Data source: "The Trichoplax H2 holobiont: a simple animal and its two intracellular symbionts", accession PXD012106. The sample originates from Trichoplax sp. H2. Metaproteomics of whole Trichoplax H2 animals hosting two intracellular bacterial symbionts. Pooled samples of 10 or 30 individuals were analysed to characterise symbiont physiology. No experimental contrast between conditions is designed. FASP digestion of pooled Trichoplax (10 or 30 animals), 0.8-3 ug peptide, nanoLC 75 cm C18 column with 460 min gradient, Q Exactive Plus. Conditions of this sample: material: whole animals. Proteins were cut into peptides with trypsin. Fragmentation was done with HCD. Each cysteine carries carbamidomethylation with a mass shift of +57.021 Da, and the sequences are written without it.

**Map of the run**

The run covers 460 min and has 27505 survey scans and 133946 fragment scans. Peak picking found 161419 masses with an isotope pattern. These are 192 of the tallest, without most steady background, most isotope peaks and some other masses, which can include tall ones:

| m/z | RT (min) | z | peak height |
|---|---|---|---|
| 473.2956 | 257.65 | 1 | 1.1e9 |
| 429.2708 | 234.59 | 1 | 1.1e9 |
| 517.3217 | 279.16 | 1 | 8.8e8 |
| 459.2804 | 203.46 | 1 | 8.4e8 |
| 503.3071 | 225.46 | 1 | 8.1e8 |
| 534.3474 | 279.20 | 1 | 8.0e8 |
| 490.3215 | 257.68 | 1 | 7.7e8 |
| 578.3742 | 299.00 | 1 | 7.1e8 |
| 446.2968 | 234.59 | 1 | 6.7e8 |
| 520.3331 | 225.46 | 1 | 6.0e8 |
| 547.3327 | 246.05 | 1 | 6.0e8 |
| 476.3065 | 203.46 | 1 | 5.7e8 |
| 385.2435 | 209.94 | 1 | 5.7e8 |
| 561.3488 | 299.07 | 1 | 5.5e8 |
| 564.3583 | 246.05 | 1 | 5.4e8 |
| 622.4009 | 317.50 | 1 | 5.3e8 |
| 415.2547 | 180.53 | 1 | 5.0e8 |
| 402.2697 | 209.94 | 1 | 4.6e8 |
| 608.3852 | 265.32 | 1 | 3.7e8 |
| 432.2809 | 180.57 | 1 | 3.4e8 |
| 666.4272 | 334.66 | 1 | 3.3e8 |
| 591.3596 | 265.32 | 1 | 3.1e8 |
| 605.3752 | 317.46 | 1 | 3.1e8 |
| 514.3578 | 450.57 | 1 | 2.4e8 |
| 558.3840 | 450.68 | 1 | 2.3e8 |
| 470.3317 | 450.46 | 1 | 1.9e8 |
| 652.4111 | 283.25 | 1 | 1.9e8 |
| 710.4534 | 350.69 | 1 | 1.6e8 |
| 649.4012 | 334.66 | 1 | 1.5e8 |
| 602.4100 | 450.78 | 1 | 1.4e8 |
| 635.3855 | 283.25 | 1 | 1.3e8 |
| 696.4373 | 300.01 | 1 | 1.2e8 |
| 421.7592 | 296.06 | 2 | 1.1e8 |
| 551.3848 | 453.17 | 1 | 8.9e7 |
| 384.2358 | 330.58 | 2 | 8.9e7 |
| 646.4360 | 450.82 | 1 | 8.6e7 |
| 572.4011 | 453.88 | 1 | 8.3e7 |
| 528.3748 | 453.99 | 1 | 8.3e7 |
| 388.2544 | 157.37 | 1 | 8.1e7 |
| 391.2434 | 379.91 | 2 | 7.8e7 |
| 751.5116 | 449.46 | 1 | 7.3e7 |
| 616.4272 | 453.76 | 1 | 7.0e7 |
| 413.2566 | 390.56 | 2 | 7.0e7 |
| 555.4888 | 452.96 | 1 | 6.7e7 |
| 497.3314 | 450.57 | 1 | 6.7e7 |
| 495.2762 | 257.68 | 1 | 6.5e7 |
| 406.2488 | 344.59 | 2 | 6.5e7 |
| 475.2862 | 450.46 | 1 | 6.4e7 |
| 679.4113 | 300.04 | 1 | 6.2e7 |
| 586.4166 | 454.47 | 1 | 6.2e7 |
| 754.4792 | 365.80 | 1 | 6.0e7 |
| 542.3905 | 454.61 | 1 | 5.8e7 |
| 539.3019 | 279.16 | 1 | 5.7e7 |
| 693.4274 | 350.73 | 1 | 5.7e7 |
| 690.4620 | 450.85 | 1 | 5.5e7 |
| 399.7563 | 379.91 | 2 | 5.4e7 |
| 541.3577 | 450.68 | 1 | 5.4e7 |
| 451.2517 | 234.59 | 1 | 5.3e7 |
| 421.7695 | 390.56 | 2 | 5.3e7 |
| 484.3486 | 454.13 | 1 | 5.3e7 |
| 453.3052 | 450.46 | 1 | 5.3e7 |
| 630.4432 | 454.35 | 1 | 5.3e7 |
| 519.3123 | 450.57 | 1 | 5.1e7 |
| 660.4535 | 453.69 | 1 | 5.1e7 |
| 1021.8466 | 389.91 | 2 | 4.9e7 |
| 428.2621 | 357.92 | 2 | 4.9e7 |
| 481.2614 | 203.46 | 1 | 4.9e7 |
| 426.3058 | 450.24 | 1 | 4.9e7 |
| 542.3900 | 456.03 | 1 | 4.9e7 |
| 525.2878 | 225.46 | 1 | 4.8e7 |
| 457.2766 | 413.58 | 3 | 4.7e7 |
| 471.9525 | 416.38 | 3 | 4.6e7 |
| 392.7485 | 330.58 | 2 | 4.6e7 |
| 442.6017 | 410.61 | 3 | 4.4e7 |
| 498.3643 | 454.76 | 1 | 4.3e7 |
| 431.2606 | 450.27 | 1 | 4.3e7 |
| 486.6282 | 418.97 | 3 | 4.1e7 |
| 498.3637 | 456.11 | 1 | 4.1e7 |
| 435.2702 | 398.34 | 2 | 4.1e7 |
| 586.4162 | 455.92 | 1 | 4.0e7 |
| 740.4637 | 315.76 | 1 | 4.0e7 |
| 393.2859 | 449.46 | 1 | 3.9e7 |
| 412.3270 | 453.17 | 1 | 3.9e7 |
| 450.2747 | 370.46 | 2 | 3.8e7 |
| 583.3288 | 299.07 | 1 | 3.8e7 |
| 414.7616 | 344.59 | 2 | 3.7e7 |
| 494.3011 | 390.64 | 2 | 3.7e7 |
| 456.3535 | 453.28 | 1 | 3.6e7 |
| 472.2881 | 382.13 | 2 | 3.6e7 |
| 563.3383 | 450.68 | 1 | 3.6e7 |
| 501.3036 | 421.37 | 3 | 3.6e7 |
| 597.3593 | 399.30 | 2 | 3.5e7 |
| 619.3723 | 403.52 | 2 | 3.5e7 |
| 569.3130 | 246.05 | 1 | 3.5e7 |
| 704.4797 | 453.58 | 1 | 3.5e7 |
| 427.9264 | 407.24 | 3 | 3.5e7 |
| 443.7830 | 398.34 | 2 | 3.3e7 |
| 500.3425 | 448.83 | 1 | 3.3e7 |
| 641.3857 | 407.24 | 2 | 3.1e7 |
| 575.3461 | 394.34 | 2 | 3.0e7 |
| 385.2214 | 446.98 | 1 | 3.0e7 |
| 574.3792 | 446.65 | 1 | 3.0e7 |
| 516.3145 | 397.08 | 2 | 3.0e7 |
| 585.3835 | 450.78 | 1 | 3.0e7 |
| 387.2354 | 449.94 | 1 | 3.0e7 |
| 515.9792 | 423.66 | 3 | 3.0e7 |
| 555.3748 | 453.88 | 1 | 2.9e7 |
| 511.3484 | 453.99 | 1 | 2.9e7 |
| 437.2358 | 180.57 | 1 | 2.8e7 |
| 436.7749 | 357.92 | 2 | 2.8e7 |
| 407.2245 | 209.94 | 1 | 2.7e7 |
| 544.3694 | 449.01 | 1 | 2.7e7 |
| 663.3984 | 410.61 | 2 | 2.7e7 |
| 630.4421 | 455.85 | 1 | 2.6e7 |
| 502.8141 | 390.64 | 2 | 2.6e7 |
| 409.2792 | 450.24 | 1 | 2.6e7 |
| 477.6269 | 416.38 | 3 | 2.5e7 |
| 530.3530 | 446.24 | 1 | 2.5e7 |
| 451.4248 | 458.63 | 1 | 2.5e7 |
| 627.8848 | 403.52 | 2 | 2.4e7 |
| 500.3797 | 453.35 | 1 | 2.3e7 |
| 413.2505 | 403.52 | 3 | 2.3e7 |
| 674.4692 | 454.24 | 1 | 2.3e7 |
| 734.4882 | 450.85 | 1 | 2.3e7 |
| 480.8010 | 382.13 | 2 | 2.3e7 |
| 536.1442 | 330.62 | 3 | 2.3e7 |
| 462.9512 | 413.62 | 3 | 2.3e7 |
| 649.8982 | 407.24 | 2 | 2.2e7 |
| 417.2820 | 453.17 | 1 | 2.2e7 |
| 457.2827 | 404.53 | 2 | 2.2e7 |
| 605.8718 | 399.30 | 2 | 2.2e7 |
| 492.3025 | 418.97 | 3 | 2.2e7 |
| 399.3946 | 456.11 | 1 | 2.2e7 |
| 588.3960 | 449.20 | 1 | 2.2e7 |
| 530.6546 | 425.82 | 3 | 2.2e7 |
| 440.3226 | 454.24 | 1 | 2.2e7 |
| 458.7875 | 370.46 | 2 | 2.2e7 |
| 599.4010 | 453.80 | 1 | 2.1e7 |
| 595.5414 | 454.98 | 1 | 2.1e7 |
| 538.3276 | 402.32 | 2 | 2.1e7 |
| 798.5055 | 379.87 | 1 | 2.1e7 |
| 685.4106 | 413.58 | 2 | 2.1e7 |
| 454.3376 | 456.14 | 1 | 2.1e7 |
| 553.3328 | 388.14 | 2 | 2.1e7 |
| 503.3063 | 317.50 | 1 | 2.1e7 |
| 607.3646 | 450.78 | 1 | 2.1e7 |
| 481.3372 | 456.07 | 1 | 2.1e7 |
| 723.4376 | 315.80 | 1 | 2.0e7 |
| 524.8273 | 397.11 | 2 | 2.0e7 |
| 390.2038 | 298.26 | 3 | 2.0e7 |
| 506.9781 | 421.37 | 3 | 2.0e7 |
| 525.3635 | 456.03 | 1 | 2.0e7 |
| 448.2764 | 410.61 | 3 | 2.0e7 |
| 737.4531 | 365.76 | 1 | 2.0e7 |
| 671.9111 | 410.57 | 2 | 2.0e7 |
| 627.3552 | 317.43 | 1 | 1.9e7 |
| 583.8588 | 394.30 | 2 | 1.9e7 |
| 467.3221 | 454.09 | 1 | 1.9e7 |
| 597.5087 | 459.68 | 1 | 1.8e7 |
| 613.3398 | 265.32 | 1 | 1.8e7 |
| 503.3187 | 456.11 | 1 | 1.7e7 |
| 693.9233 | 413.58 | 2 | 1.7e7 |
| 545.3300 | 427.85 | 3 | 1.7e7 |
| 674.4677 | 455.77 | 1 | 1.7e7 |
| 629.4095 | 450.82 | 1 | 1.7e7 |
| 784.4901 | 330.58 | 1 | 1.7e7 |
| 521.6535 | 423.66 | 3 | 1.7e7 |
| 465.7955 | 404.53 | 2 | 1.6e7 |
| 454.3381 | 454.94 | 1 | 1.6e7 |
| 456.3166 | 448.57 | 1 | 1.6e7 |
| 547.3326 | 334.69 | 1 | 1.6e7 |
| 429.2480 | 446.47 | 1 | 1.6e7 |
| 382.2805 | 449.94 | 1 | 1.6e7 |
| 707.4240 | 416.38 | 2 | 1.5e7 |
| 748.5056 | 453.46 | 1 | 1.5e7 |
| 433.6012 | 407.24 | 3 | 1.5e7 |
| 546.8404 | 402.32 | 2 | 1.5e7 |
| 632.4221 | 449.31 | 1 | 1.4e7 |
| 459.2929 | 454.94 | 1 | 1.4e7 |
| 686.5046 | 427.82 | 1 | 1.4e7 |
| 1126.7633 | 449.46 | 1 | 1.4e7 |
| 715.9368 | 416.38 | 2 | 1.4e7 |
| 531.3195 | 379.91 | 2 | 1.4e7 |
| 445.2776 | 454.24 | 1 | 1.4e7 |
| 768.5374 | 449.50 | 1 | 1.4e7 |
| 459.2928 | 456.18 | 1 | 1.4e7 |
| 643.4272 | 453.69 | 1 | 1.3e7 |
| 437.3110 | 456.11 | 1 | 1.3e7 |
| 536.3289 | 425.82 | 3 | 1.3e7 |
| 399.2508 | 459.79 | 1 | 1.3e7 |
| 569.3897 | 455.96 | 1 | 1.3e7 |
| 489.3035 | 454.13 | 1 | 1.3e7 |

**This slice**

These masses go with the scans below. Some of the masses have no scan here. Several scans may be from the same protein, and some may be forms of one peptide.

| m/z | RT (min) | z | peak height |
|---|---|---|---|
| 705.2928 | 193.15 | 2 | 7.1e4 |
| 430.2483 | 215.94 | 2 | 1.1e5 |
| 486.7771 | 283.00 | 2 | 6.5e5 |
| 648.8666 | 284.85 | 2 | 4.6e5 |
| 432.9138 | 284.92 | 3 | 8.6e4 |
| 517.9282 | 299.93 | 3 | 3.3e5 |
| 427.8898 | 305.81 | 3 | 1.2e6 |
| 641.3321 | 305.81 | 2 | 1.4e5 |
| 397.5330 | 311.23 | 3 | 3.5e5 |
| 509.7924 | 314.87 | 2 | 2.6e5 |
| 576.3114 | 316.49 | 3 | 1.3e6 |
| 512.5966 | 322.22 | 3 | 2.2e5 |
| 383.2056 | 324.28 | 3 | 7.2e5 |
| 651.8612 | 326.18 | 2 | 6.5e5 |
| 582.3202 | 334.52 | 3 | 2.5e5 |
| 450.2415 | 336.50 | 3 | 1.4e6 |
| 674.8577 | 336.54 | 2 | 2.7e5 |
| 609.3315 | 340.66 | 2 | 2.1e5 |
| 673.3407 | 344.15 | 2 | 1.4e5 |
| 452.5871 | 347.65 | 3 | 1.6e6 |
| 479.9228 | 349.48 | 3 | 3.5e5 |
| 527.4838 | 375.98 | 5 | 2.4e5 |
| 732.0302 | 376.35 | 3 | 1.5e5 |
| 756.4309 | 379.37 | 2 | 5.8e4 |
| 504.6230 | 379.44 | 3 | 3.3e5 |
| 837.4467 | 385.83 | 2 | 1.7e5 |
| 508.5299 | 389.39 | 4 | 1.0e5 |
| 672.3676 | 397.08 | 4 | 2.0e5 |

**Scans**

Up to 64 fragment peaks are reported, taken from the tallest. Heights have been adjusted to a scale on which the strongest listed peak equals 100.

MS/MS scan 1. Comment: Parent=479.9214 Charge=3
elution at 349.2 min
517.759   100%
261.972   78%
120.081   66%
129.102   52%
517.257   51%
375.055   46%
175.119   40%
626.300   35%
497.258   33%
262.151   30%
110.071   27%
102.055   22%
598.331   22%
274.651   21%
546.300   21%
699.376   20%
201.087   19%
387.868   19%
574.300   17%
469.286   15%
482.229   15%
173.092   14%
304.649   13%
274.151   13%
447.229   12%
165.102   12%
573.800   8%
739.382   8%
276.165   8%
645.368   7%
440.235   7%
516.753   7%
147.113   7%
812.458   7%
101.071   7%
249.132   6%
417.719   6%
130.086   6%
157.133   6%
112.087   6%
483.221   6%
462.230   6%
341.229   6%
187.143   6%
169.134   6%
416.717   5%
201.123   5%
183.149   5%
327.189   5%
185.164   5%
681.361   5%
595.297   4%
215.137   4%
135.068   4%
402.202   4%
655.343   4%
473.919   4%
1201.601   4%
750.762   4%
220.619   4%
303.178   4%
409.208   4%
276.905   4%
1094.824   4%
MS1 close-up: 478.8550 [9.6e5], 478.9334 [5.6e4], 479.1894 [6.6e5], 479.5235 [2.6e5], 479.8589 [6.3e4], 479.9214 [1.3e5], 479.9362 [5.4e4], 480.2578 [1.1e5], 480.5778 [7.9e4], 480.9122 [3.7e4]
Match: RIAQETLEGHQR (confidence 0.99)
Protein: Band 7 domain-containing protein (TRIADDRAFT_21614, B3RP39, Trichoplax adhaerens)
What each peak is: 175.119 -> y1; 303.178 -> y2; 440.235 -> y3; 220.619 -> y3(2+); 497.258 -> y4; 249.132 -> y4(2+); 626.300 -> y5; 739.382 -> y6; 341.229 -> b3; 469.286 -> b4; 598.331 -> b5; 699.376 -> b6; 812.458 -> b7; 304.649 -> y5-H2O(2+); 681.361 -> b6-H2O; 473.919 -> precursor-H2O(3+); 101.071 -> Imm-Q; 102.055 -> Imm-E; 110.071 -> Imm-H; 112.087 -> Imm-R-NH3

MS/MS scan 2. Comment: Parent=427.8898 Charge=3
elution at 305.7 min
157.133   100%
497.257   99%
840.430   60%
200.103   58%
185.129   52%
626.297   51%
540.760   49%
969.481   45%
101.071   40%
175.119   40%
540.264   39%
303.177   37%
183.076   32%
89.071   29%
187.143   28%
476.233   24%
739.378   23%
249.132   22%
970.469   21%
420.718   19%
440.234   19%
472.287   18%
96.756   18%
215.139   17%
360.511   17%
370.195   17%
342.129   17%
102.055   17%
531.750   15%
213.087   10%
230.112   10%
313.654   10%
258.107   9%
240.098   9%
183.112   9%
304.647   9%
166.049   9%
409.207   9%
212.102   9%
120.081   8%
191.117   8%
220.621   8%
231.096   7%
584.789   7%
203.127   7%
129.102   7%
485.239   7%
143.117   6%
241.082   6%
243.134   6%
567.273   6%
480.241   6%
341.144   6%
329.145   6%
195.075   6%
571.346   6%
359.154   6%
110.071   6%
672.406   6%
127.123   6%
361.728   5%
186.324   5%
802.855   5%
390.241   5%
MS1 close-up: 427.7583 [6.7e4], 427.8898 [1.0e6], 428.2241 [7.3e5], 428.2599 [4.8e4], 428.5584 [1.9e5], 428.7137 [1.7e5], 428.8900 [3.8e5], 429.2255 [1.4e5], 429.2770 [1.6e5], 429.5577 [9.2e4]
Relative to scan 1, this peptide measures about 156.09 Da lighter. Recurring here: that scan's y1, y2, y3, y3(2+), y4, y4(2+), y5 and y6. Shifted by that mass: scan 1's b3 to 185.129 (b2 here).
Match: IAQETLEGHQR (confidence 0.99)
Protein: Band 7 domain-containing protein (TRIADDRAFT_21614, B3RP39, Trichoplax adhaerens)
What each peak is: 175.119 -> y1; 303.177 -> y2; 440.234 -> y3; 220.621 -> y3(2+); 497.257 -> y4; 249.132 -> y4(2+); 626.297 -> y5; 313.654 -> y5(2+); 739.378 -> y6; 370.195 -> y6(2+); 840.430 -> y7; 420.718 -> y7(2+); 969.481 -> y8; 485.239 -> y8(2+); 584.789 -> y10(2+); 185.129 -> b2; 304.647 -> y5-H2O(2+); 476.233 -> y8-H2O(2+); 540.264 -> y9-H2O(2+); 540.760 -> y9-NH3(2+); 157.133 -> a2; 187.143 -> int TL-CO; 200.103 -> int AQ; 213.087 -> int ET-H2O; 215.139 -> int TL; 230.112 -> int QE-CO; 231.096 -> int ET; 240.098 -> int QE-H2O; 243.134 -> int LE; 258.107 -> int QE; 329.145 -> int AQE; 341.144 -> int QET-H2O; 359.154 -> int QET; 101.071 -> Imm-Q; 102.055 -> Imm-E; 110.071 -> Imm-H

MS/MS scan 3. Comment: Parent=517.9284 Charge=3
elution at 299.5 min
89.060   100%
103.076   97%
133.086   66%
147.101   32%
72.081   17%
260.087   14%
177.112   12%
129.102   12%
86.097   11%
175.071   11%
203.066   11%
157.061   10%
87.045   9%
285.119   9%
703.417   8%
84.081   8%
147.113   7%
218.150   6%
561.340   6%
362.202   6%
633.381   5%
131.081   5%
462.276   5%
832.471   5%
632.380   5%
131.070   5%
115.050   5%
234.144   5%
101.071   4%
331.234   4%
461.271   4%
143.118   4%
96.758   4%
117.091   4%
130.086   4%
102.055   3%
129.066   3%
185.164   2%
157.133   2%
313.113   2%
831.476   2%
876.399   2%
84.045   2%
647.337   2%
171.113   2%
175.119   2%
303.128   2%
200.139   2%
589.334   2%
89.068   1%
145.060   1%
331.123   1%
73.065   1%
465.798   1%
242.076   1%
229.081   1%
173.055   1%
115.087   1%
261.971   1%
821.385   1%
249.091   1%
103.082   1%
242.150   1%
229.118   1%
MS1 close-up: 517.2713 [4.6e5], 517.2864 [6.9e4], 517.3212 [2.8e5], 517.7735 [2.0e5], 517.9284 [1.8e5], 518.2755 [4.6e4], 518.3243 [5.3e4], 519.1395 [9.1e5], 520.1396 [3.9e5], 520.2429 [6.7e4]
Match: KITM[+15.9949]VSGGDGEVGASK (confidence 0.90)
Protein: Band 7 domain-containing protein (TRIADDRAFT_21614, B3RP39, Trichoplax adhaerens)
What each peak is: 147.113 -> y1; 234.144 -> y2; 362.202 -> y4; 461.271 -> y5; 647.337 -> y7; 876.399 -> y10; 589.334 -> b5; 129.102 -> y1-H2O; 130.086 -> y1-NH3; 72.081 -> Imm-V; 84.045 -> Imm-E-H2O; 84.081 -> Imm-K-NH3; 86.097 -> Imm-L/I; 102.055 -> Imm-E
Apparently also in the isolation window: SDGAAAVMLAK (2+, m/z 517.27): 203.066 -> b2; 218.150 -> y2; 260.087 -> b3; 331.123 -> b4; 331.234 -> y3; 462.276 -> y4; 561.340 -> y5; 632.380 -> y6; 703.417 -> y7; 831.476 -> y9

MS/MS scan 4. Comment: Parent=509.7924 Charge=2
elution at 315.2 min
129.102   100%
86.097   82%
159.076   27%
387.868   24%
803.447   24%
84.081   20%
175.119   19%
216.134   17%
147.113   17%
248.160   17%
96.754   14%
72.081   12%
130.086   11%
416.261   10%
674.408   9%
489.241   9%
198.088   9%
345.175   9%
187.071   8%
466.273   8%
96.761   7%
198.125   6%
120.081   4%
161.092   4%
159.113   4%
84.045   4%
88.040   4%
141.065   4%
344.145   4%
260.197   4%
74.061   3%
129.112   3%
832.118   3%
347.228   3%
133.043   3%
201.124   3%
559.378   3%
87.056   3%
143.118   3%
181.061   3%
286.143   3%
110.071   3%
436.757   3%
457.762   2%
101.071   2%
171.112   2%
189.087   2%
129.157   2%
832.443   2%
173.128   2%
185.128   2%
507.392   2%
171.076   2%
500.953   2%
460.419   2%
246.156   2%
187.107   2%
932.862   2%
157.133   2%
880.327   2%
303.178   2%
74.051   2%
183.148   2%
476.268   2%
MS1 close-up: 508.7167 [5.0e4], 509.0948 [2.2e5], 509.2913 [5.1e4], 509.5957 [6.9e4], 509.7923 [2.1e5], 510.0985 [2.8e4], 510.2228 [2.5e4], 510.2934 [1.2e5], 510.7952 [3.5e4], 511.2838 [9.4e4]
Match: SKEDVLVTK (confidence 0.99)
Protein: rRNA 2'-O-methyltransferase fibrillarin (TRIADDRAFT_64190, B3S5V8, Trichoplax adhaerens)
What each peak is: 147.113 -> y1; 248.160 -> y2; 347.228 -> y3; 559.378 -> y5; 674.408 -> y6; 803.447 -> y7; 466.273 -> y8(2+); 216.134 -> b2; 345.175 -> b3; 129.102 -> y1-H2O; 130.086 -> y1-NH3; 457.762 -> y8-NH3(2+); 198.125 -> b2-H2O; 344.145 -> int EDV; 72.081 -> Imm-V; 74.061 -> Imm-T; 84.045 -> Imm-E-H2O; 84.081 -> Imm-K-NH3; 86.097 -> Imm-L/I; 88.040 -> Imm-D

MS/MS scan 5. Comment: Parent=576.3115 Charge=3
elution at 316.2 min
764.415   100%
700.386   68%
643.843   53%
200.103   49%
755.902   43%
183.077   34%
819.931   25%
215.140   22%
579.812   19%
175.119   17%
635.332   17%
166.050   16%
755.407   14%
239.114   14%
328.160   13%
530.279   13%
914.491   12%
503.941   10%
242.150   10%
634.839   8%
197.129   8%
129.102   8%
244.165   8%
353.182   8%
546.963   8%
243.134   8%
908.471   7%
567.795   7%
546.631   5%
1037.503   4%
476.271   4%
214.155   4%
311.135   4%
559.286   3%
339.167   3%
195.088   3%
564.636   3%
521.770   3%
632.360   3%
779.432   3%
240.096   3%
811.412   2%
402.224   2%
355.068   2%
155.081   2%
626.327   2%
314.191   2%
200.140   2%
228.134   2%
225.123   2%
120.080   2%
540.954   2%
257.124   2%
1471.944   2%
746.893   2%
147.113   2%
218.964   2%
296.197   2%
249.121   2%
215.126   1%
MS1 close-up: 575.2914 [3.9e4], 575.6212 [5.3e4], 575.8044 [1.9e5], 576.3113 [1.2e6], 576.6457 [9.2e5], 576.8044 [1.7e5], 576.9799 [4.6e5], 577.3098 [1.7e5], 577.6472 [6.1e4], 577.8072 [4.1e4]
Match: AQQIQVQEQEITRR (confidence 0.90)
Protein: Band 7 domain-containing protein (TRIADDRAFT_21614, B3RP39, Trichoplax adhaerens)
What each peak is: 175.119 -> y1; 530.279 -> y8(2+); 579.812 -> y9(2+); 643.843 -> y10(2+); 700.386 -> y11(2+); 764.415 -> y12(2+); 200.103 -> b2; 328.160 -> b3; 314.191 -> y2-NH3; 521.770 -> y8-NH3(2+); 634.839 -> y10-H2O(2+); 635.332 -> y10-NH3(2+); 755.407 -> y12-H2O(2+); 755.902 -> y12-NH3(2+); 819.931 -> y13-NH3(2+); 183.077 -> b2-NH3; 311.135 -> b3-NH3; 197.129 -> int IT-H2O; 200.140 -> int QV-CO; 214.155 -> int QI-CO; 215.140 -> int IT; 228.134 -> int QV; 242.150 -> int QI; 257.124 -> int QQ
Apparently also in the isolation window: IEEFGVTVEK (2+, m/z 575.80): 147.113 -> y1; 243.134 -> b2; 476.271 -> y4; 632.360 -> y6; 779.432 -> y7; 908.471 -> y8

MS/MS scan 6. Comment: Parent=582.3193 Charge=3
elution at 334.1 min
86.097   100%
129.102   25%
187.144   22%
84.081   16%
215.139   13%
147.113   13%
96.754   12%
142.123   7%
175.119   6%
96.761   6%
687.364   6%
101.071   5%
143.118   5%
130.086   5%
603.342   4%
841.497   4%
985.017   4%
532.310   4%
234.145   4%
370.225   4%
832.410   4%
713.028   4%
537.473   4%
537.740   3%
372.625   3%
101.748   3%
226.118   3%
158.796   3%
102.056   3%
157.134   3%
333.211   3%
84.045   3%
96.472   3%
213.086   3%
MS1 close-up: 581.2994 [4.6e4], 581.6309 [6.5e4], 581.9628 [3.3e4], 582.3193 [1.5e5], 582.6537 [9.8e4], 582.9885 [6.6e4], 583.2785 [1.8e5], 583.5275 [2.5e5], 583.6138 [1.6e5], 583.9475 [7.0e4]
Match: ITTDKQILDNAAQVSK (confidence 0.99)
Protein: UDP-glucuronosyltransferase (TRIADDRAFT_62077, B3SCS2, Trichoplax adhaerens)
What each peak is: 147.113 -> y1; 234.145 -> y2; 333.211 -> y3; 532.310 -> y5; 603.342 -> y6; 832.410 -> y8; 215.139 -> b2; 687.364 -> b6; 129.102 -> y1-H2O; 130.086 -> y1-NH3; 187.144 -> a2; 84.045 -> Imm-Q-NH3; 84.081 -> Imm-K-NH3; 86.097 -> Imm-L/I; 101.071 -> Imm-Q

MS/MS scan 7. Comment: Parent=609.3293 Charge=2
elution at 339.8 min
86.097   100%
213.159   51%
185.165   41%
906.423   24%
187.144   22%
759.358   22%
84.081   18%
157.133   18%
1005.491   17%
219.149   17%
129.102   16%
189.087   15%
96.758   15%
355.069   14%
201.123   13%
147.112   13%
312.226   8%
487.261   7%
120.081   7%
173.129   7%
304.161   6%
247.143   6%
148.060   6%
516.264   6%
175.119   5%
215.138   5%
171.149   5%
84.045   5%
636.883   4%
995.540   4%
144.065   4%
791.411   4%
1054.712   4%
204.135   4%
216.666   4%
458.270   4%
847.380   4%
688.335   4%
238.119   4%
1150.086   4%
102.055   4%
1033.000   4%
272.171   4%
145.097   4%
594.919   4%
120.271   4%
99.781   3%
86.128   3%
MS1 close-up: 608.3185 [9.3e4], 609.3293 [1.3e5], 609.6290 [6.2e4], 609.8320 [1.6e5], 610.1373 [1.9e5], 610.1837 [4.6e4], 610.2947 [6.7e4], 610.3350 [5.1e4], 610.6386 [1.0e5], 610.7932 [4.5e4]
Match: LVVFADDVSPR (confidence 0.99)
Protein: Splicing factor 3B subunit 3 (TRIADDRAFT_49802, B3RJF1, Trichoplax adhaerens)
What each peak is: 175.119 -> y1; 272.171 -> y2; 458.270 -> y4; 688.335 -> y6; 759.358 -> y7; 906.423 -> y8; 1005.491 -> y9; 213.159 -> b2; 312.226 -> b3; 185.165 -> a2; 219.149 -> int VF-CO; 247.143 -> int VF; 86.097 -> Imm-L/I; 120.081 -> Imm-F

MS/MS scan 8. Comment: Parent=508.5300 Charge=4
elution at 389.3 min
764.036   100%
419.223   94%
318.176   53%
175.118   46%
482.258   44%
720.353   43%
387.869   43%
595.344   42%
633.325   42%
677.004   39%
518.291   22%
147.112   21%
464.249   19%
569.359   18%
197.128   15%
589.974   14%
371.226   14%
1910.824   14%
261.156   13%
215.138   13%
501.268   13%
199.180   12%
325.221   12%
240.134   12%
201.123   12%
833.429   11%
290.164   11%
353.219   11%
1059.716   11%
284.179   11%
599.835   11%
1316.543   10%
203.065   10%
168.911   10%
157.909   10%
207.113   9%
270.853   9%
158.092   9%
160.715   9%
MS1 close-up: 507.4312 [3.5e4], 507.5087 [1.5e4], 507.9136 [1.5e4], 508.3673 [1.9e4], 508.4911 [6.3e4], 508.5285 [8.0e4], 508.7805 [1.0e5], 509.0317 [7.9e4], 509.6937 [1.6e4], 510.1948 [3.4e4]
Match: no confident match

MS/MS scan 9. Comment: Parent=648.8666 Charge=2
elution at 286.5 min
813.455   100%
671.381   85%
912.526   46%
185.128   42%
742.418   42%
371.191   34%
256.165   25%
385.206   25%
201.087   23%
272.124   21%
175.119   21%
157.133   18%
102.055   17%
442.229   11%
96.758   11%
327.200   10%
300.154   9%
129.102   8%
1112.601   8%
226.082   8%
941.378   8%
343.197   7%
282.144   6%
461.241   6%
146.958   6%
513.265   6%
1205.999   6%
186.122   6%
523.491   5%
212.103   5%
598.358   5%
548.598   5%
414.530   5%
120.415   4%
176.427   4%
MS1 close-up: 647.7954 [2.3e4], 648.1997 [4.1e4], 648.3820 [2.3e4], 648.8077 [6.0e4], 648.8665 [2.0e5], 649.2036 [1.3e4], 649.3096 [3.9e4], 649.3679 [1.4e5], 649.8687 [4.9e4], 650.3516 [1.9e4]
Match: IAAEVAAPISQAR (confidence 0.99)
Protein: Band 7 domain-containing protein (TRIADDRAFT_21614, B3RP39, Trichoplax adhaerens)
What each peak is: 175.119 -> y1; 461.241 -> y4; 671.381 -> y6; 742.418 -> y7; 813.455 -> y8; 912.526 -> y9; 1112.601 -> y11; 185.128 -> b2; 256.165 -> b3; 385.206 -> b4; 157.133 -> a2; 201.087 -> int AE; 272.124 -> int AAE; 282.144 -> int AEV-H2O; 300.154 -> int AEV; 371.191 -> int AAEV; 102.055 -> Imm-E

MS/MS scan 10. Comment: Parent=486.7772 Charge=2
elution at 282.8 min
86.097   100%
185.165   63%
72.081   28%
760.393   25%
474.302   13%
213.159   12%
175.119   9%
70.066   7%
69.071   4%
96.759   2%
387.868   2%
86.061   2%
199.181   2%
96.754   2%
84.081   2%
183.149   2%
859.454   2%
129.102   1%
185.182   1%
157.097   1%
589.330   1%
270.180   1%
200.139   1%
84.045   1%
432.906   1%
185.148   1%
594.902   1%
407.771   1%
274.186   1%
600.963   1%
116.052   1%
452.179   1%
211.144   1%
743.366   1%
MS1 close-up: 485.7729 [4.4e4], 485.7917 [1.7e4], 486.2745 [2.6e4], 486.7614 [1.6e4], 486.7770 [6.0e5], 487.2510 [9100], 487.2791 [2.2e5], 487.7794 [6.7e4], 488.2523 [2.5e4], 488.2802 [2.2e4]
Match: IVGNDSLVR (confidence 0.99)
Protein: Delta(3,5)-Delta(2,4)-dienoyl-CoA isomerase, mitochondrial (TRIADDRAFT_20308, B3RL87, Trichoplax adhaerens)
What each peak is: 175.119 -> y1; 274.186 -> y2; 474.302 -> y4; 589.330 -> y5; 760.393 -> y7; 859.454 -> y8; 213.159 -> b2; 270.180 -> b3; 743.366 -> y7-NH3; 185.165 -> a2; 129.102 -> int VG-CO; 157.097 -> int VG; 72.081 -> Imm-V; 86.097 -> Imm-L/I

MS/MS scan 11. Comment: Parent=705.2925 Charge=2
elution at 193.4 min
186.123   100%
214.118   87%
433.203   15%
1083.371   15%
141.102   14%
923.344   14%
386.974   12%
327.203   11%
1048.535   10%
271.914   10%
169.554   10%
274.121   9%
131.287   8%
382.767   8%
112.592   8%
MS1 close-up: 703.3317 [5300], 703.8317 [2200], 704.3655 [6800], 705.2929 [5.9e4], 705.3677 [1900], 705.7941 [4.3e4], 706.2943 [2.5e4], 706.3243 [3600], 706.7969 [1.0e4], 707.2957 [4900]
Match: NVICSQCDGN[+0.9840]GGK (confidence 0.80)
Protein: Uncharacterized protein (TRIADDRAFT_63279, B3RVI5, Trichoplax adhaerens), if the peptide is right
What each peak is: 433.203 -> y5; 923.344 -> y9; 1083.371 -> y10; 214.118 -> b2; 327.203 -> b3; 186.123 -> a2; 274.121 -> int IC

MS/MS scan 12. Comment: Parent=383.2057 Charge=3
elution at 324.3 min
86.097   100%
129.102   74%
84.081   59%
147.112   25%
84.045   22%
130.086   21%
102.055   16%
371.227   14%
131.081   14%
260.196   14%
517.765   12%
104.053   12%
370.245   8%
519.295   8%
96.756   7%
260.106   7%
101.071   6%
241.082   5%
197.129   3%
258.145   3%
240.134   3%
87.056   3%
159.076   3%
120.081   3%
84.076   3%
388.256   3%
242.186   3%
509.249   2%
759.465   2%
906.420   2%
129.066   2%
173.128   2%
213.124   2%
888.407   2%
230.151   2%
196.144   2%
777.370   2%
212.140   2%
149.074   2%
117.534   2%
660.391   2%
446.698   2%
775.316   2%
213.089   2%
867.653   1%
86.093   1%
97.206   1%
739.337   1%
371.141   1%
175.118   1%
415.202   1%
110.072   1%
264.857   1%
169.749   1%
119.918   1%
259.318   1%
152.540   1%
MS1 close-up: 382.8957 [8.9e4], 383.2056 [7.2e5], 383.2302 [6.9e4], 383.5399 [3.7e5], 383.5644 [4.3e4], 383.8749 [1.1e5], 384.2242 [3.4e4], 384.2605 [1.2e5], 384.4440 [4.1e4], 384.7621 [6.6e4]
Match: IKEEEMQIK (confidence 0.99)
Protein: Band 7 domain-containing protein (TRIADDRAFT_21614, B3RP39, Trichoplax adhaerens)
What each peak is: 147.112 -> y1; 260.196 -> y2; 388.256 -> y3; 519.295 -> y4; 777.370 -> y6; 906.420 -> y7; 517.765 -> y8(2+); 242.186 -> b2; 371.227 -> b3; 888.407 -> b7; 129.102 -> y1-H2O; 130.086 -> y1-NH3; 370.245 -> y3-H2O; 509.249 -> y8-NH3(2+); 230.151 -> int KE-CO; 240.134 -> int KE-H2O; 258.145 -> int KE; 260.106 -> int MQ; 84.045 -> Imm-E-H2O; 84.081 -> Imm-K-NH3; 86.097 -> Imm-L/I; 101.071 -> Imm-Q; 102.055 -> Imm-E; 104.053 -> Imm-M

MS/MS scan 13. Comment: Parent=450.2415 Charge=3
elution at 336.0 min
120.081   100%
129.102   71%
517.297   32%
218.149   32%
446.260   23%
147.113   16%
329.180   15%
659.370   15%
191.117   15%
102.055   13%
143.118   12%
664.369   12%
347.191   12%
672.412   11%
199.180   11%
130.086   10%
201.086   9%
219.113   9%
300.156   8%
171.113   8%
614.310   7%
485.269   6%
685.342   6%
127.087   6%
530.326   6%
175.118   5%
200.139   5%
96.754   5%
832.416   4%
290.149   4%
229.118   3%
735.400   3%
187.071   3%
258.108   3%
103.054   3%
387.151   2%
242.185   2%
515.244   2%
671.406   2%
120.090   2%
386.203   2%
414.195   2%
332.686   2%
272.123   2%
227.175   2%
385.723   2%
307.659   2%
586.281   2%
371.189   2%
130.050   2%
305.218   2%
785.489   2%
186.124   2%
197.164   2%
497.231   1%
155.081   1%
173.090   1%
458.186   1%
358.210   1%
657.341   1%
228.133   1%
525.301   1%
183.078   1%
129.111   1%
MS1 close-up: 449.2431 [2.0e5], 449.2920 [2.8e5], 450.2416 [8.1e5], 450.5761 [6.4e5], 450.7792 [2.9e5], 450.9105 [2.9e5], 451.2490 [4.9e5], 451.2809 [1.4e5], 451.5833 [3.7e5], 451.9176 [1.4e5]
Match: VKGEAEAFAVEAK (confidence 0.99)
Protein: Band 7 domain-containing protein (TRIADDRAFT_21614, B3RP39, Trichoplax adhaerens)
What each peak is: 147.113 -> y1; 218.149 -> y2; 347.191 -> y3; 446.260 -> y4; 517.297 -> y5; 664.369 -> y6; 332.686 -> y6(2+); 735.400 -> y7; 485.269 -> b5; 614.310 -> b6; 307.659 -> b6(2+); 685.342 -> b7; 832.416 -> b8; 129.102 -> y1-H2O; 130.086 -> y1-NH3; 200.139 -> y2-H2O; 329.180 -> y3-H2O; 143.118 -> int AV-CO; 171.113 -> int AV; 173.090 -> int EA-CO; 186.124 -> int KG; 187.071 -> int GE; 191.117 -> int AF-CO; 201.086 -> int EA; 219.113 -> int AF; 229.118 -> int VE; 258.108 -> int GEA; 272.123 -> int AEA; 290.149 -> int AFA; 300.156 -> int AVE; 371.189 -> int AVEA; 386.203 -> int KGEA; 387.151 -> int GEAE; 102.055 -> Imm-E; 120.081 -> Imm-F

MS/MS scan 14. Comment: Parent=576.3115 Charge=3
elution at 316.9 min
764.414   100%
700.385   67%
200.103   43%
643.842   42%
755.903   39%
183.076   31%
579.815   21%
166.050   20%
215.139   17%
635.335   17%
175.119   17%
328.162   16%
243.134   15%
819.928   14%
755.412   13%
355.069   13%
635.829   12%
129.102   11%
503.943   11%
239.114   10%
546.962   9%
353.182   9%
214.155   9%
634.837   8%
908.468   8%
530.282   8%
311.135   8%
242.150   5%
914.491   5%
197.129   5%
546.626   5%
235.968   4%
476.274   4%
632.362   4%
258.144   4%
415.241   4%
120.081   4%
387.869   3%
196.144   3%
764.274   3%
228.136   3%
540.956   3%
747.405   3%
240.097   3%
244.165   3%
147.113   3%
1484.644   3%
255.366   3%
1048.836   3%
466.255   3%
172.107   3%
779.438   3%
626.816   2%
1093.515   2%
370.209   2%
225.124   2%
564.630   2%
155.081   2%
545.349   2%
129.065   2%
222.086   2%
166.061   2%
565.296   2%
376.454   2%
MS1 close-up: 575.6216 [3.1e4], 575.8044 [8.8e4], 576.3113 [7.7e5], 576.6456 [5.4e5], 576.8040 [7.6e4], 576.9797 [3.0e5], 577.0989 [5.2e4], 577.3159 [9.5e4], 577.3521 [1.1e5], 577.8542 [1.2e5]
The same precursor as scan 5. Recurring here: that scan's b2, b3, y1, y8(2+), y9(2+), y10(2+), y11(2+) and y12(2+).
Match: AQQIQVQEQEITRR (confidence 0.99)
Protein: Band 7 domain-containing protein (TRIADDRAFT_21614, B3RP39, Trichoplax adhaerens)
What each peak is: 175.119 -> y1; 545.349 -> y4; 466.255 -> y7(2+); 530.282 -> y8(2+); 579.815 -> y9(2+); 643.842 -> y10(2+); 700.385 -> y11(2+); 764.414 -> y12(2+); 200.103 -> b2; 328.162 -> b3; 415.241 -> y3-NH3; 634.837 -> y10-H2O(2+); 635.335 -> y10-NH3(2+); 755.412 -> y12-H2O(2+); 755.903 -> y12-NH3(2+); 819.928 -> y13-NH3(2+); 183.076 -> b2-NH3; 311.135 -> b3-NH3; 172.107 -> a2; 197.129 -> int IT-H2O; 214.155 -> int QI-CO; 215.139 -> int IT; 225.124 -> int EI-H2O; 228.136 -> int QV; 242.150 -> int QI; 243.134 -> int EI; 370.209 -> int QQI

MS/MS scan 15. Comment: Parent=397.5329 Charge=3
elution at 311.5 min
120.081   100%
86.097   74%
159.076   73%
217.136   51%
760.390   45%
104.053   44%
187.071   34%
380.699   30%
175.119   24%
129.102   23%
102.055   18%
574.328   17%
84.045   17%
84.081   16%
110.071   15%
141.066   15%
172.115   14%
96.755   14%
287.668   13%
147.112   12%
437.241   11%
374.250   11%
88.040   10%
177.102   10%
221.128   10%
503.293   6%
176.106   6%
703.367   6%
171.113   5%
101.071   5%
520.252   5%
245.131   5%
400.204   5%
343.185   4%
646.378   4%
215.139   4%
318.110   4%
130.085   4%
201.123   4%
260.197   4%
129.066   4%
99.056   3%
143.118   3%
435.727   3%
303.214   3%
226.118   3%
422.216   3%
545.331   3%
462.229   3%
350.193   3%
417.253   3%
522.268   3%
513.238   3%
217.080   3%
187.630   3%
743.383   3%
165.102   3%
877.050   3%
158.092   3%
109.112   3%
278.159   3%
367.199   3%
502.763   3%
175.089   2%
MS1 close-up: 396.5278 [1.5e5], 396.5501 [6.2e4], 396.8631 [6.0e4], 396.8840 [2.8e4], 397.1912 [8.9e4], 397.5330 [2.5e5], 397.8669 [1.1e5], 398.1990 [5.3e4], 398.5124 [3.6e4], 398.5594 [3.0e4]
Match: DAMIGEAEAKR (confidence 0.99)
Protein: Band 7 domain-containing protein (TRIADDRAFT_21614, B3RP39, Trichoplax adhaerens)
What each peak is: 175.119 -> y1; 303.214 -> y2; 374.250 -> y3; 187.630 -> y3(2+); 503.293 -> y4; 574.328 -> y5; 287.668 -> y5(2+); 703.367 -> y6; 760.390 -> y7; 380.699 -> y7(2+); 437.241 -> y8(2+); 502.763 -> y9(2+); 187.071 -> b2; 318.110 -> b3; 158.092 -> y1-NH3; 343.185 -> y6-H2O(2+); 88.040 -> a1; 159.076 -> a2; 143.118 -> int IG-CO; 171.113 -> int IG; 217.136 -> int MI-CO; 245.131 -> int MI; 84.045 -> Imm-E-H2O; 84.081 -> Imm-K-NH3; 86.097 -> Imm-L/I; 102.055 -> Imm-E; 104.053 -> Imm-M

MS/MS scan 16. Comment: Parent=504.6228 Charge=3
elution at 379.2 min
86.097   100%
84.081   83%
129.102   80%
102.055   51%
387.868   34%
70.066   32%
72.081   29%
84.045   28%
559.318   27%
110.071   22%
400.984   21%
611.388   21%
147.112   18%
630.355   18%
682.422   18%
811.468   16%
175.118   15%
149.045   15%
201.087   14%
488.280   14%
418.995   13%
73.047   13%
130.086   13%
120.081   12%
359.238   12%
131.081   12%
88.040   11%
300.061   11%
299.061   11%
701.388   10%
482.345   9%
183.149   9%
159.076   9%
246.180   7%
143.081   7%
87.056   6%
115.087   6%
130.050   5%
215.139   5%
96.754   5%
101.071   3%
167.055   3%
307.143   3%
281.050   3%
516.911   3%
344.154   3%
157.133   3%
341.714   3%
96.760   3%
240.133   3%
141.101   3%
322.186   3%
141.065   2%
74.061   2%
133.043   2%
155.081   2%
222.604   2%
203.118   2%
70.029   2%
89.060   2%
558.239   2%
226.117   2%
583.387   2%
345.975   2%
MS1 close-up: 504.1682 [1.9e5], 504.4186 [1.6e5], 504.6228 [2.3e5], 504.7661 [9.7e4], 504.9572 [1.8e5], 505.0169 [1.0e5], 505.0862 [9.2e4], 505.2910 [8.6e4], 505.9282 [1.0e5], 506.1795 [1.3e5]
Match: RVILEAEAAAEAIR (confidence 0.99)
Protein: Band 7 domain-containing protein (TRIADDRAFT_21614, B3RP39, Trichoplax adhaerens)
What each peak is: 175.118 -> y1; 359.238 -> y3; 488.280 -> y4; 559.318 -> y5; 630.355 -> y6; 701.388 -> y7; 482.345 -> b4; 611.388 -> b5; 682.422 -> b6; 341.714 -> b6(2+); 811.468 -> b7; 120.081 -> b2-NH3(2+); 583.387 -> a5; 72.081 -> Imm-V; 84.045 -> Imm-E-H2O; 86.097 -> Imm-L/I; 102.055 -> Imm-E

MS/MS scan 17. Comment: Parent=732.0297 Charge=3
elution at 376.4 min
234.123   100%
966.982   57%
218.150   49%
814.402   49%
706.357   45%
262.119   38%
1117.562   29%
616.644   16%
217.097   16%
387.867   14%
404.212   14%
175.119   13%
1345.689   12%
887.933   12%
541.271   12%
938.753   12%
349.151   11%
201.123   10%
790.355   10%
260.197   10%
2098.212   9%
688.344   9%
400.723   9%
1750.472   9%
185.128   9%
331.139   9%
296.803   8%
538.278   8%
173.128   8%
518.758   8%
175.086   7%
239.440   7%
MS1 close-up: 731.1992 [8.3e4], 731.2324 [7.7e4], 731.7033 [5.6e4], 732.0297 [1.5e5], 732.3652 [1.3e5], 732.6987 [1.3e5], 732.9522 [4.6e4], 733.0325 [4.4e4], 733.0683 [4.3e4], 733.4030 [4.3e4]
Match: NFSATEAKDIGFVSSVHADAK (confidence 0.90)
Protein: Delta(3,5)-Delta(2,4)-dienoyl-CoA isomerase, mitochondrial (TRIADDRAFT_20308, B3RL87, Trichoplax adhaerens)
What each peak is: 218.150 -> y2; 404.212 -> y4; 541.271 -> y5; 814.402 -> y8; 1117.562 -> y11; 1345.689 -> y13; 966.982 -> y19(2+); 262.119 -> b2; 349.151 -> b3; 201.123 -> y2-NH3; 331.139 -> b3-H2O; 234.123 -> a2

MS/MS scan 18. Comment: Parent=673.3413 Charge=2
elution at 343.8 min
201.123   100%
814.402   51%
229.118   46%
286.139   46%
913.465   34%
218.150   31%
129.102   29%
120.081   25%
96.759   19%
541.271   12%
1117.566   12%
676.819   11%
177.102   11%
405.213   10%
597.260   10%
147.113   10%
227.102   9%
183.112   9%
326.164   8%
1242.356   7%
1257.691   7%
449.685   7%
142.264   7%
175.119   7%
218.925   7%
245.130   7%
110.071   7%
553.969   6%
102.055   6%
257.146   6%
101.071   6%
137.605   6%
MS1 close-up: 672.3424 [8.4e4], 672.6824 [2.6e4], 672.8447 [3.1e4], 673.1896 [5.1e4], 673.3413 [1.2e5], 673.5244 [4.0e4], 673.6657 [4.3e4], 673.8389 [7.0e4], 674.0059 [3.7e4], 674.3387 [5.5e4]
Compared with scan 17, this peptide measures about 848.40 Da lighter. The peaks in common include that scan's y2, y5, y8 and y11.
Match: DIGFVSSVHADAK (confidence 0.99)
Protein: Delta(3,5)-Delta(2,4)-dienoyl-CoA isomerase, mitochondrial (TRIADDRAFT_20308, B3RL87, Trichoplax adhaerens)
What each peak is: 147.113 -> y1; 218.150 -> y2; 541.271 -> y5; 814.402 -> y8; 913.465 -> y9; 1117.566 -> y11; 229.118 -> b2; 286.139 -> b3; 129.102 -> y1-H2O; 201.123 -> a2; 110.071 -> Imm-H; 120.081 -> Imm-F

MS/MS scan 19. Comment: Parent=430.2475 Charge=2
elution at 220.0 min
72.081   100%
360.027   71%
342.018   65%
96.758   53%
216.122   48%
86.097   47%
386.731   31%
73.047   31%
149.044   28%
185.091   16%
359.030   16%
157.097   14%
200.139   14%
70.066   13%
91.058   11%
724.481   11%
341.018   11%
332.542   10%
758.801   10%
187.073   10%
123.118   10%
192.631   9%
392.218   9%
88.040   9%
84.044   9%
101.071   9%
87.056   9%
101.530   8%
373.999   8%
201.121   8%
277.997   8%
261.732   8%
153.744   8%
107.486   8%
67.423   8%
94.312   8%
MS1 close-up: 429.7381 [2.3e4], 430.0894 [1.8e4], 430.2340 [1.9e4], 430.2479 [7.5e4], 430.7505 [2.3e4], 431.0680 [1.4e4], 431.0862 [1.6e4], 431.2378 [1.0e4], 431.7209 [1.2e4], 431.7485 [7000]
Match: SPVAITGSK (confidence 0.90)
Protein: Delta(3,5)-Delta(2,4)-dienoyl-CoA isomerase, mitochondrial (TRIADDRAFT_20308, B3RL87, Trichoplax adhaerens)
What each peak is: 392.218 -> y4; 386.731 -> y8(2+); 185.091 -> b2; 157.097 -> a2; 70.066 -> Imm-P; 72.081 -> Imm-V; 86.097 -> Imm-L/I

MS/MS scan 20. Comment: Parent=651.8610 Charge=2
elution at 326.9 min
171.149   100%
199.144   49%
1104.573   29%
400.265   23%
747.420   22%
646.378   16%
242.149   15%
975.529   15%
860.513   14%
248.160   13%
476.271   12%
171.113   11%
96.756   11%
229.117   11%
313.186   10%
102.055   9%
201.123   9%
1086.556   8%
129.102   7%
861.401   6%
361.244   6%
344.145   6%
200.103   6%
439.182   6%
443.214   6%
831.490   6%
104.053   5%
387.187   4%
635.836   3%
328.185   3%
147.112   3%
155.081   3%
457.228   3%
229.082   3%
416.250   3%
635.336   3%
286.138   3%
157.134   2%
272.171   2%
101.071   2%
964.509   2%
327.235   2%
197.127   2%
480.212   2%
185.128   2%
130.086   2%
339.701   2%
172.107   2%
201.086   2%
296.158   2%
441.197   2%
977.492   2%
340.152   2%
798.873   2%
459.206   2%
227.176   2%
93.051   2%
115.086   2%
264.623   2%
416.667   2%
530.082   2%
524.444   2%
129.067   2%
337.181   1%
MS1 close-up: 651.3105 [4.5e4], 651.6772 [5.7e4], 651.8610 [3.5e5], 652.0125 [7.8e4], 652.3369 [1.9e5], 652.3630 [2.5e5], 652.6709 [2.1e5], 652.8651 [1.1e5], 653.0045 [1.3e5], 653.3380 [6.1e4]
Match: VVEDLTGIDITK (confidence 0.99)
Protein: Band 7 domain-containing protein (TRIADDRAFT_21614, B3RP39, Trichoplax adhaerens)
What each peak is: 147.112 -> y1; 248.160 -> y2; 361.244 -> y3; 476.271 -> y4; 646.378 -> y6; 747.420 -> y7; 860.513 -> y8; 975.529 -> y9; 1104.573 -> y10; 199.144 -> b2; 328.185 -> b3; 443.214 -> b4; 129.102 -> y1-H2O; 130.086 -> y1-NH3; 1086.556 -> y10-H2O; 171.149 -> a2; 171.113 -> int GI; 201.123 -> int VE-CO; 229.117 -> int VE; 286.138 -> int GID; 344.145 -> int VED; 387.187 -> int DLTG; 457.228 -> int VEDL; 459.206 -> int EDLT; 102.055 -> Imm-E

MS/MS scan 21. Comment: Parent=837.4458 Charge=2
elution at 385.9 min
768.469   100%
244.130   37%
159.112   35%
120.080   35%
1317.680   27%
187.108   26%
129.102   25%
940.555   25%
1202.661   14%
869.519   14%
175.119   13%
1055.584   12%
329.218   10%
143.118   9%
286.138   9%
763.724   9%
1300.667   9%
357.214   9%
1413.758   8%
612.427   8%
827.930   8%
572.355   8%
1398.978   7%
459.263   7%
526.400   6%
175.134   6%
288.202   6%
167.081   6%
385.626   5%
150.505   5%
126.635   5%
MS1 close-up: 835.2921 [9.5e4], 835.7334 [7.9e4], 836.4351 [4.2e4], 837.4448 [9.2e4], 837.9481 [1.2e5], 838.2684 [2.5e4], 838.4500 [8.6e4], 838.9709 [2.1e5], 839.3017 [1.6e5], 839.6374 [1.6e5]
Match: SVGLDFDATPVLGNIR (confidence 0.99)
Protein: Peroxiredoxin-5 (TRIADDRAFT_18263, B3RM02, Trichoplax adhaerens)
What each peak is: 175.119 -> y1; 288.202 -> y2; 459.263 -> y4; 572.355 -> y5; 768.469 -> y7; 869.519 -> y8; 940.555 -> y9; 1055.584 -> y10; 1202.661 -> y11; 1317.680 -> y12; 187.108 -> b2; 244.130 -> b3; 357.214 -> b4; 1300.667 -> y12-NH3; 159.112 -> a2; 329.218 -> a4; 286.138 -> int GLD; 120.080 -> Imm-F

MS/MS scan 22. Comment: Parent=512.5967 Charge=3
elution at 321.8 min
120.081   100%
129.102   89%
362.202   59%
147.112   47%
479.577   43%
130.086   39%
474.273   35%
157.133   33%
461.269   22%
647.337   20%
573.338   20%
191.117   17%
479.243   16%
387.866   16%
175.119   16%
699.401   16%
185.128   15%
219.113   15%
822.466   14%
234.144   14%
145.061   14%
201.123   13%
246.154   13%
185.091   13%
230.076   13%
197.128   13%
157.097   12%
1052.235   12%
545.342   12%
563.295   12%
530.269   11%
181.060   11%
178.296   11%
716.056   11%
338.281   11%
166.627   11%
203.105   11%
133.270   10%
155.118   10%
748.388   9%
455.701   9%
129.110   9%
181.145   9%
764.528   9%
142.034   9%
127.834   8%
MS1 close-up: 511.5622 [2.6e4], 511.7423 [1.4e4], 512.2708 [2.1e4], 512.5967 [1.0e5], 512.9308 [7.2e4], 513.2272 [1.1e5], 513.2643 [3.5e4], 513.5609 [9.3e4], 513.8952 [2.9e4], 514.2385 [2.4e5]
Against scan 3, the neutral mass is about 16.00 Da lighter. The peaks in common include that scan's y1, y2, y4, y5 and y7. Shifted by that mass: that scan's b5 to 573.338.
Match: KITMVSGGDGEVGASK (confidence 0.90)
Protein: Band 7 domain-containing protein (TRIADDRAFT_21614, B3RP39, Trichoplax adhaerens)
What each peak is: 147.112 -> y1; 234.144 -> y2; 362.202 -> y4; 461.269 -> y5; 647.337 -> y7; 474.273 -> b4; 573.338 -> b5; 129.102 -> y1-H2O; 130.086 -> y1-NH3; 230.076 -> int GGD

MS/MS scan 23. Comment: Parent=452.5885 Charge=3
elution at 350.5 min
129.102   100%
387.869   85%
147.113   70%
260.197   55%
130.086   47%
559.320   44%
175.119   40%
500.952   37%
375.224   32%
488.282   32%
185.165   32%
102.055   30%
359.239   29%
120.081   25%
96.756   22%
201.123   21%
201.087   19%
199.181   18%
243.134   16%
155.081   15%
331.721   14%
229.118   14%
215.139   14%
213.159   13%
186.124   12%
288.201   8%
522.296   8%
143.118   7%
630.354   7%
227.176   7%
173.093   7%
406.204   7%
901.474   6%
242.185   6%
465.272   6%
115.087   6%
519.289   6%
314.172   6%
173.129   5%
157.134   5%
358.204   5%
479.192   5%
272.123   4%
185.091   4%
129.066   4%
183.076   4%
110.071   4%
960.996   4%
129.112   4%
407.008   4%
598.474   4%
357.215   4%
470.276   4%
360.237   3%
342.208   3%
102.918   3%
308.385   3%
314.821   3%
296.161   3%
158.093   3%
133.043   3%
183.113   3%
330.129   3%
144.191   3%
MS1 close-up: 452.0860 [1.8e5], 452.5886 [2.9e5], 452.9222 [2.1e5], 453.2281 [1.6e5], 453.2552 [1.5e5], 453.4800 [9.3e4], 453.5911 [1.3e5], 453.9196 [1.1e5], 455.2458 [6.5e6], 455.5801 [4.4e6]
Against scan 16, the neutral mass is about 156.10 Da lighter. Shared peaks include scan 16's y1, y3, y4, y5 and y6.
Match: VILEAEAAAEAIR (confidence 0.99)
Protein: Band 7 domain-containing protein (TRIADDRAFT_21614, B3RP39, Trichoplax adhaerens)
What each peak is: 175.119 -> y1; 288.201 -> y2; 359.239 -> y3; 488.282 -> y4; 559.320 -> y5; 630.354 -> y6; 901.474 -> y9; 213.159 -> b2; 158.093 -> y1-NH3; 342.208 -> y3-NH3; 470.276 -> y4-H2O; 185.165 -> a2; 272.123 -> int AEA; 296.161 -> int LEA-H2O; 314.172 -> int LEA; 330.129 -> int EAE; 102.055 -> Imm-E; 129.112 -> Imm-R

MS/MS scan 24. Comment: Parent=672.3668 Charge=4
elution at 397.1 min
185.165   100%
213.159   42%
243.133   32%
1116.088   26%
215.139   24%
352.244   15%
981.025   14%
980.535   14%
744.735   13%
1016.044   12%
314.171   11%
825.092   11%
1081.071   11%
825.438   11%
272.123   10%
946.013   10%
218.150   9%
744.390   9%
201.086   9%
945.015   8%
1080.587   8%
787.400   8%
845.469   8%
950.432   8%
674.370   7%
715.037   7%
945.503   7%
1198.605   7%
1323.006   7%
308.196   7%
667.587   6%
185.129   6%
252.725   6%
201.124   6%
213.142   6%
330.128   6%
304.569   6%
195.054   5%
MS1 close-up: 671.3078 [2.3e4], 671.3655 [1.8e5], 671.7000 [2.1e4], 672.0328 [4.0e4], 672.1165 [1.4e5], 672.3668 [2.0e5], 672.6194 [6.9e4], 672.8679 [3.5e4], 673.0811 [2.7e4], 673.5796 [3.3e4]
Match: VILEAEAAAEAIRVKGEAEAFAVEAK as its M+1 isotope (confidence 0.90)
Protein: Band 7 domain-containing protein (TRIADDRAFT_21614, B3RP39, Trichoplax adhaerens)
What each peak is: 218.150 -> y2; 945.015 -> y18(2+); 980.535 -> y19(2+); 1016.044 -> y20(2+); 1080.587 -> y21(2+); 1116.088 -> y22(2+); 744.390 -> y22(3+); 787.400 -> y23(3+); 825.092 -> y24(3+); 213.159 -> b2; 201.124 -> y2-NH3; 185.165 -> a2; 185.129 -> int AI; 201.086 -> int EA; 215.139 -> int LE-CO; 243.133 -> int LE; 272.123 -> int AEA; 314.171 -> int LEA; 330.128 -> int EAE

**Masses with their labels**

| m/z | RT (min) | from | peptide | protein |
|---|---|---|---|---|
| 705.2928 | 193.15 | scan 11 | NVICSQCDGN[+0.9840]GGK (uncertain) | Uncharacterized protein (B3RVI5), if the peptide is right |
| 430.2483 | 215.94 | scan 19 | SPVAITGSK | Delta(3,5)-Delta(2,4)-dienoyl-CoA isomerase, mitochondrial (B3RL87) |
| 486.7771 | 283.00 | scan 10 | IVGNDSLVR | Delta(3,5)-Delta(2,4)-dienoyl-CoA isomerase, mitochondrial (B3RL87) |
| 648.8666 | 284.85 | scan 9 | IAAEVAAPISQAR | Band 7 domain-containing protein (B3RP39) |
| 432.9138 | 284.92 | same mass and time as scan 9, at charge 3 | IAAEVAAPISQAR | Band 7 domain-containing protein (B3RP39) |
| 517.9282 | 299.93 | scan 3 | KITM[+15.9949]VSGGDGEVGASK | Band 7 domain-containing protein (B3RP39) |
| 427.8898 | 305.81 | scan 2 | IAQETLEGHQR | Band 7 domain-containing protein (B3RP39) |
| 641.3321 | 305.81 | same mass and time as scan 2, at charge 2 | IAQETLEGHQR | Band 7 domain-containing protein (B3RP39) |
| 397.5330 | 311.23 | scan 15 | DAMIGEAEAKR | Band 7 domain-containing protein (B3RP39) |
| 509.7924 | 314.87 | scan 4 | SKEDVLVTK | rRNA 2'-O-methyltransferase fibrillarin (B3S5V8) |
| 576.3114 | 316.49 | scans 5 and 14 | AQQIQVQEQEITRR | Band 7 domain-containing protein (B3RP39) |
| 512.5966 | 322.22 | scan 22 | KITMVSGGDGEVGASK | Band 7 domain-containing protein (B3RP39) |
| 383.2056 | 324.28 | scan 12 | IKEEEMQIK | Band 7 domain-containing protein (B3RP39) |
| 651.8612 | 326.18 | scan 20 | VVEDLTGIDITK | Band 7 domain-containing protein (B3RP39) |
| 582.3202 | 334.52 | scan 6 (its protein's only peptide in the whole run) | ITTDKQILDNAAQVSK | UDP-glucuronosyltransferase (B3SCS2) (rests on one peptide) |
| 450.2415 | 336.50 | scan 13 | VKGEAEAFAVEAK | Band 7 domain-containing protein (B3RP39) |
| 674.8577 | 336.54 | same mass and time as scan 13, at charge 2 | VKGEAEAFAVEAK | Band 7 domain-containing protein (B3RP39) |
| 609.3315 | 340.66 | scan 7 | LVVFADDVSPR | Splicing factor 3B subunit 3 (B3RJF1) |
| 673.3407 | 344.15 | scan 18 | DIGFVSSVHADAK | Delta(3,5)-Delta(2,4)-dienoyl-CoA isomerase, mitochondrial (B3RL87) |
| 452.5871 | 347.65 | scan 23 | VILEAEAAAEAIR | Band 7 domain-containing protein (B3RP39) |
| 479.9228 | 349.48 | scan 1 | RIAQETLEGHQR | Band 7 domain-containing protein (B3RP39) |
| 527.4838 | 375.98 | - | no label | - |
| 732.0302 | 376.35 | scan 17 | NFSATEAKDIGFVSSVHADAK | Delta(3,5)-Delta(2,4)-dienoyl-CoA isomerase, mitochondrial (B3RL87) |
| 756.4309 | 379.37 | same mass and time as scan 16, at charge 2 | RVILEAEAAAEAIR | Band 7 domain-containing protein (B3RP39) |
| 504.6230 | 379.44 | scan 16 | RVILEAEAAAEAIR | Band 7 domain-containing protein (B3RP39) |
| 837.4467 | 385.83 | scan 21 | SVGLDFDATPVLGNIR | Peroxiredoxin-5 (B3RM02) |
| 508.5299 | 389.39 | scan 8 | no label | - |
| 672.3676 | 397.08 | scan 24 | VILEAEAAAEAIRVKGEAEAFAVEAK as its M+1 isotope | Band 7 domain-containing protein (B3RP39) |

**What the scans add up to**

- Scans 1, 2, 3, 5, 9, 12, 13, 14, 15, 16, 20, 22, 23 and 24: 12 peptides of Band 7 domain-containing protein (TRIADDRAFT_21614, B3RP39, Trichoplax adhaerens). These scans cover residues 100-111, 177-187, 251-259, 264-277, 306-332, 366-394 and 409-420 of its 434 residues.
- Scans 10, 17, 18 and 19: 4 peptides of Delta(3,5)-Delta(2,4)-dienoyl-CoA isomerase, mitochondrial (TRIADDRAFT_20308, B3RL87, Trichoplax adhaerens). These scans cover residues 165-173, 181-201 and 218-226 of its 275 residues.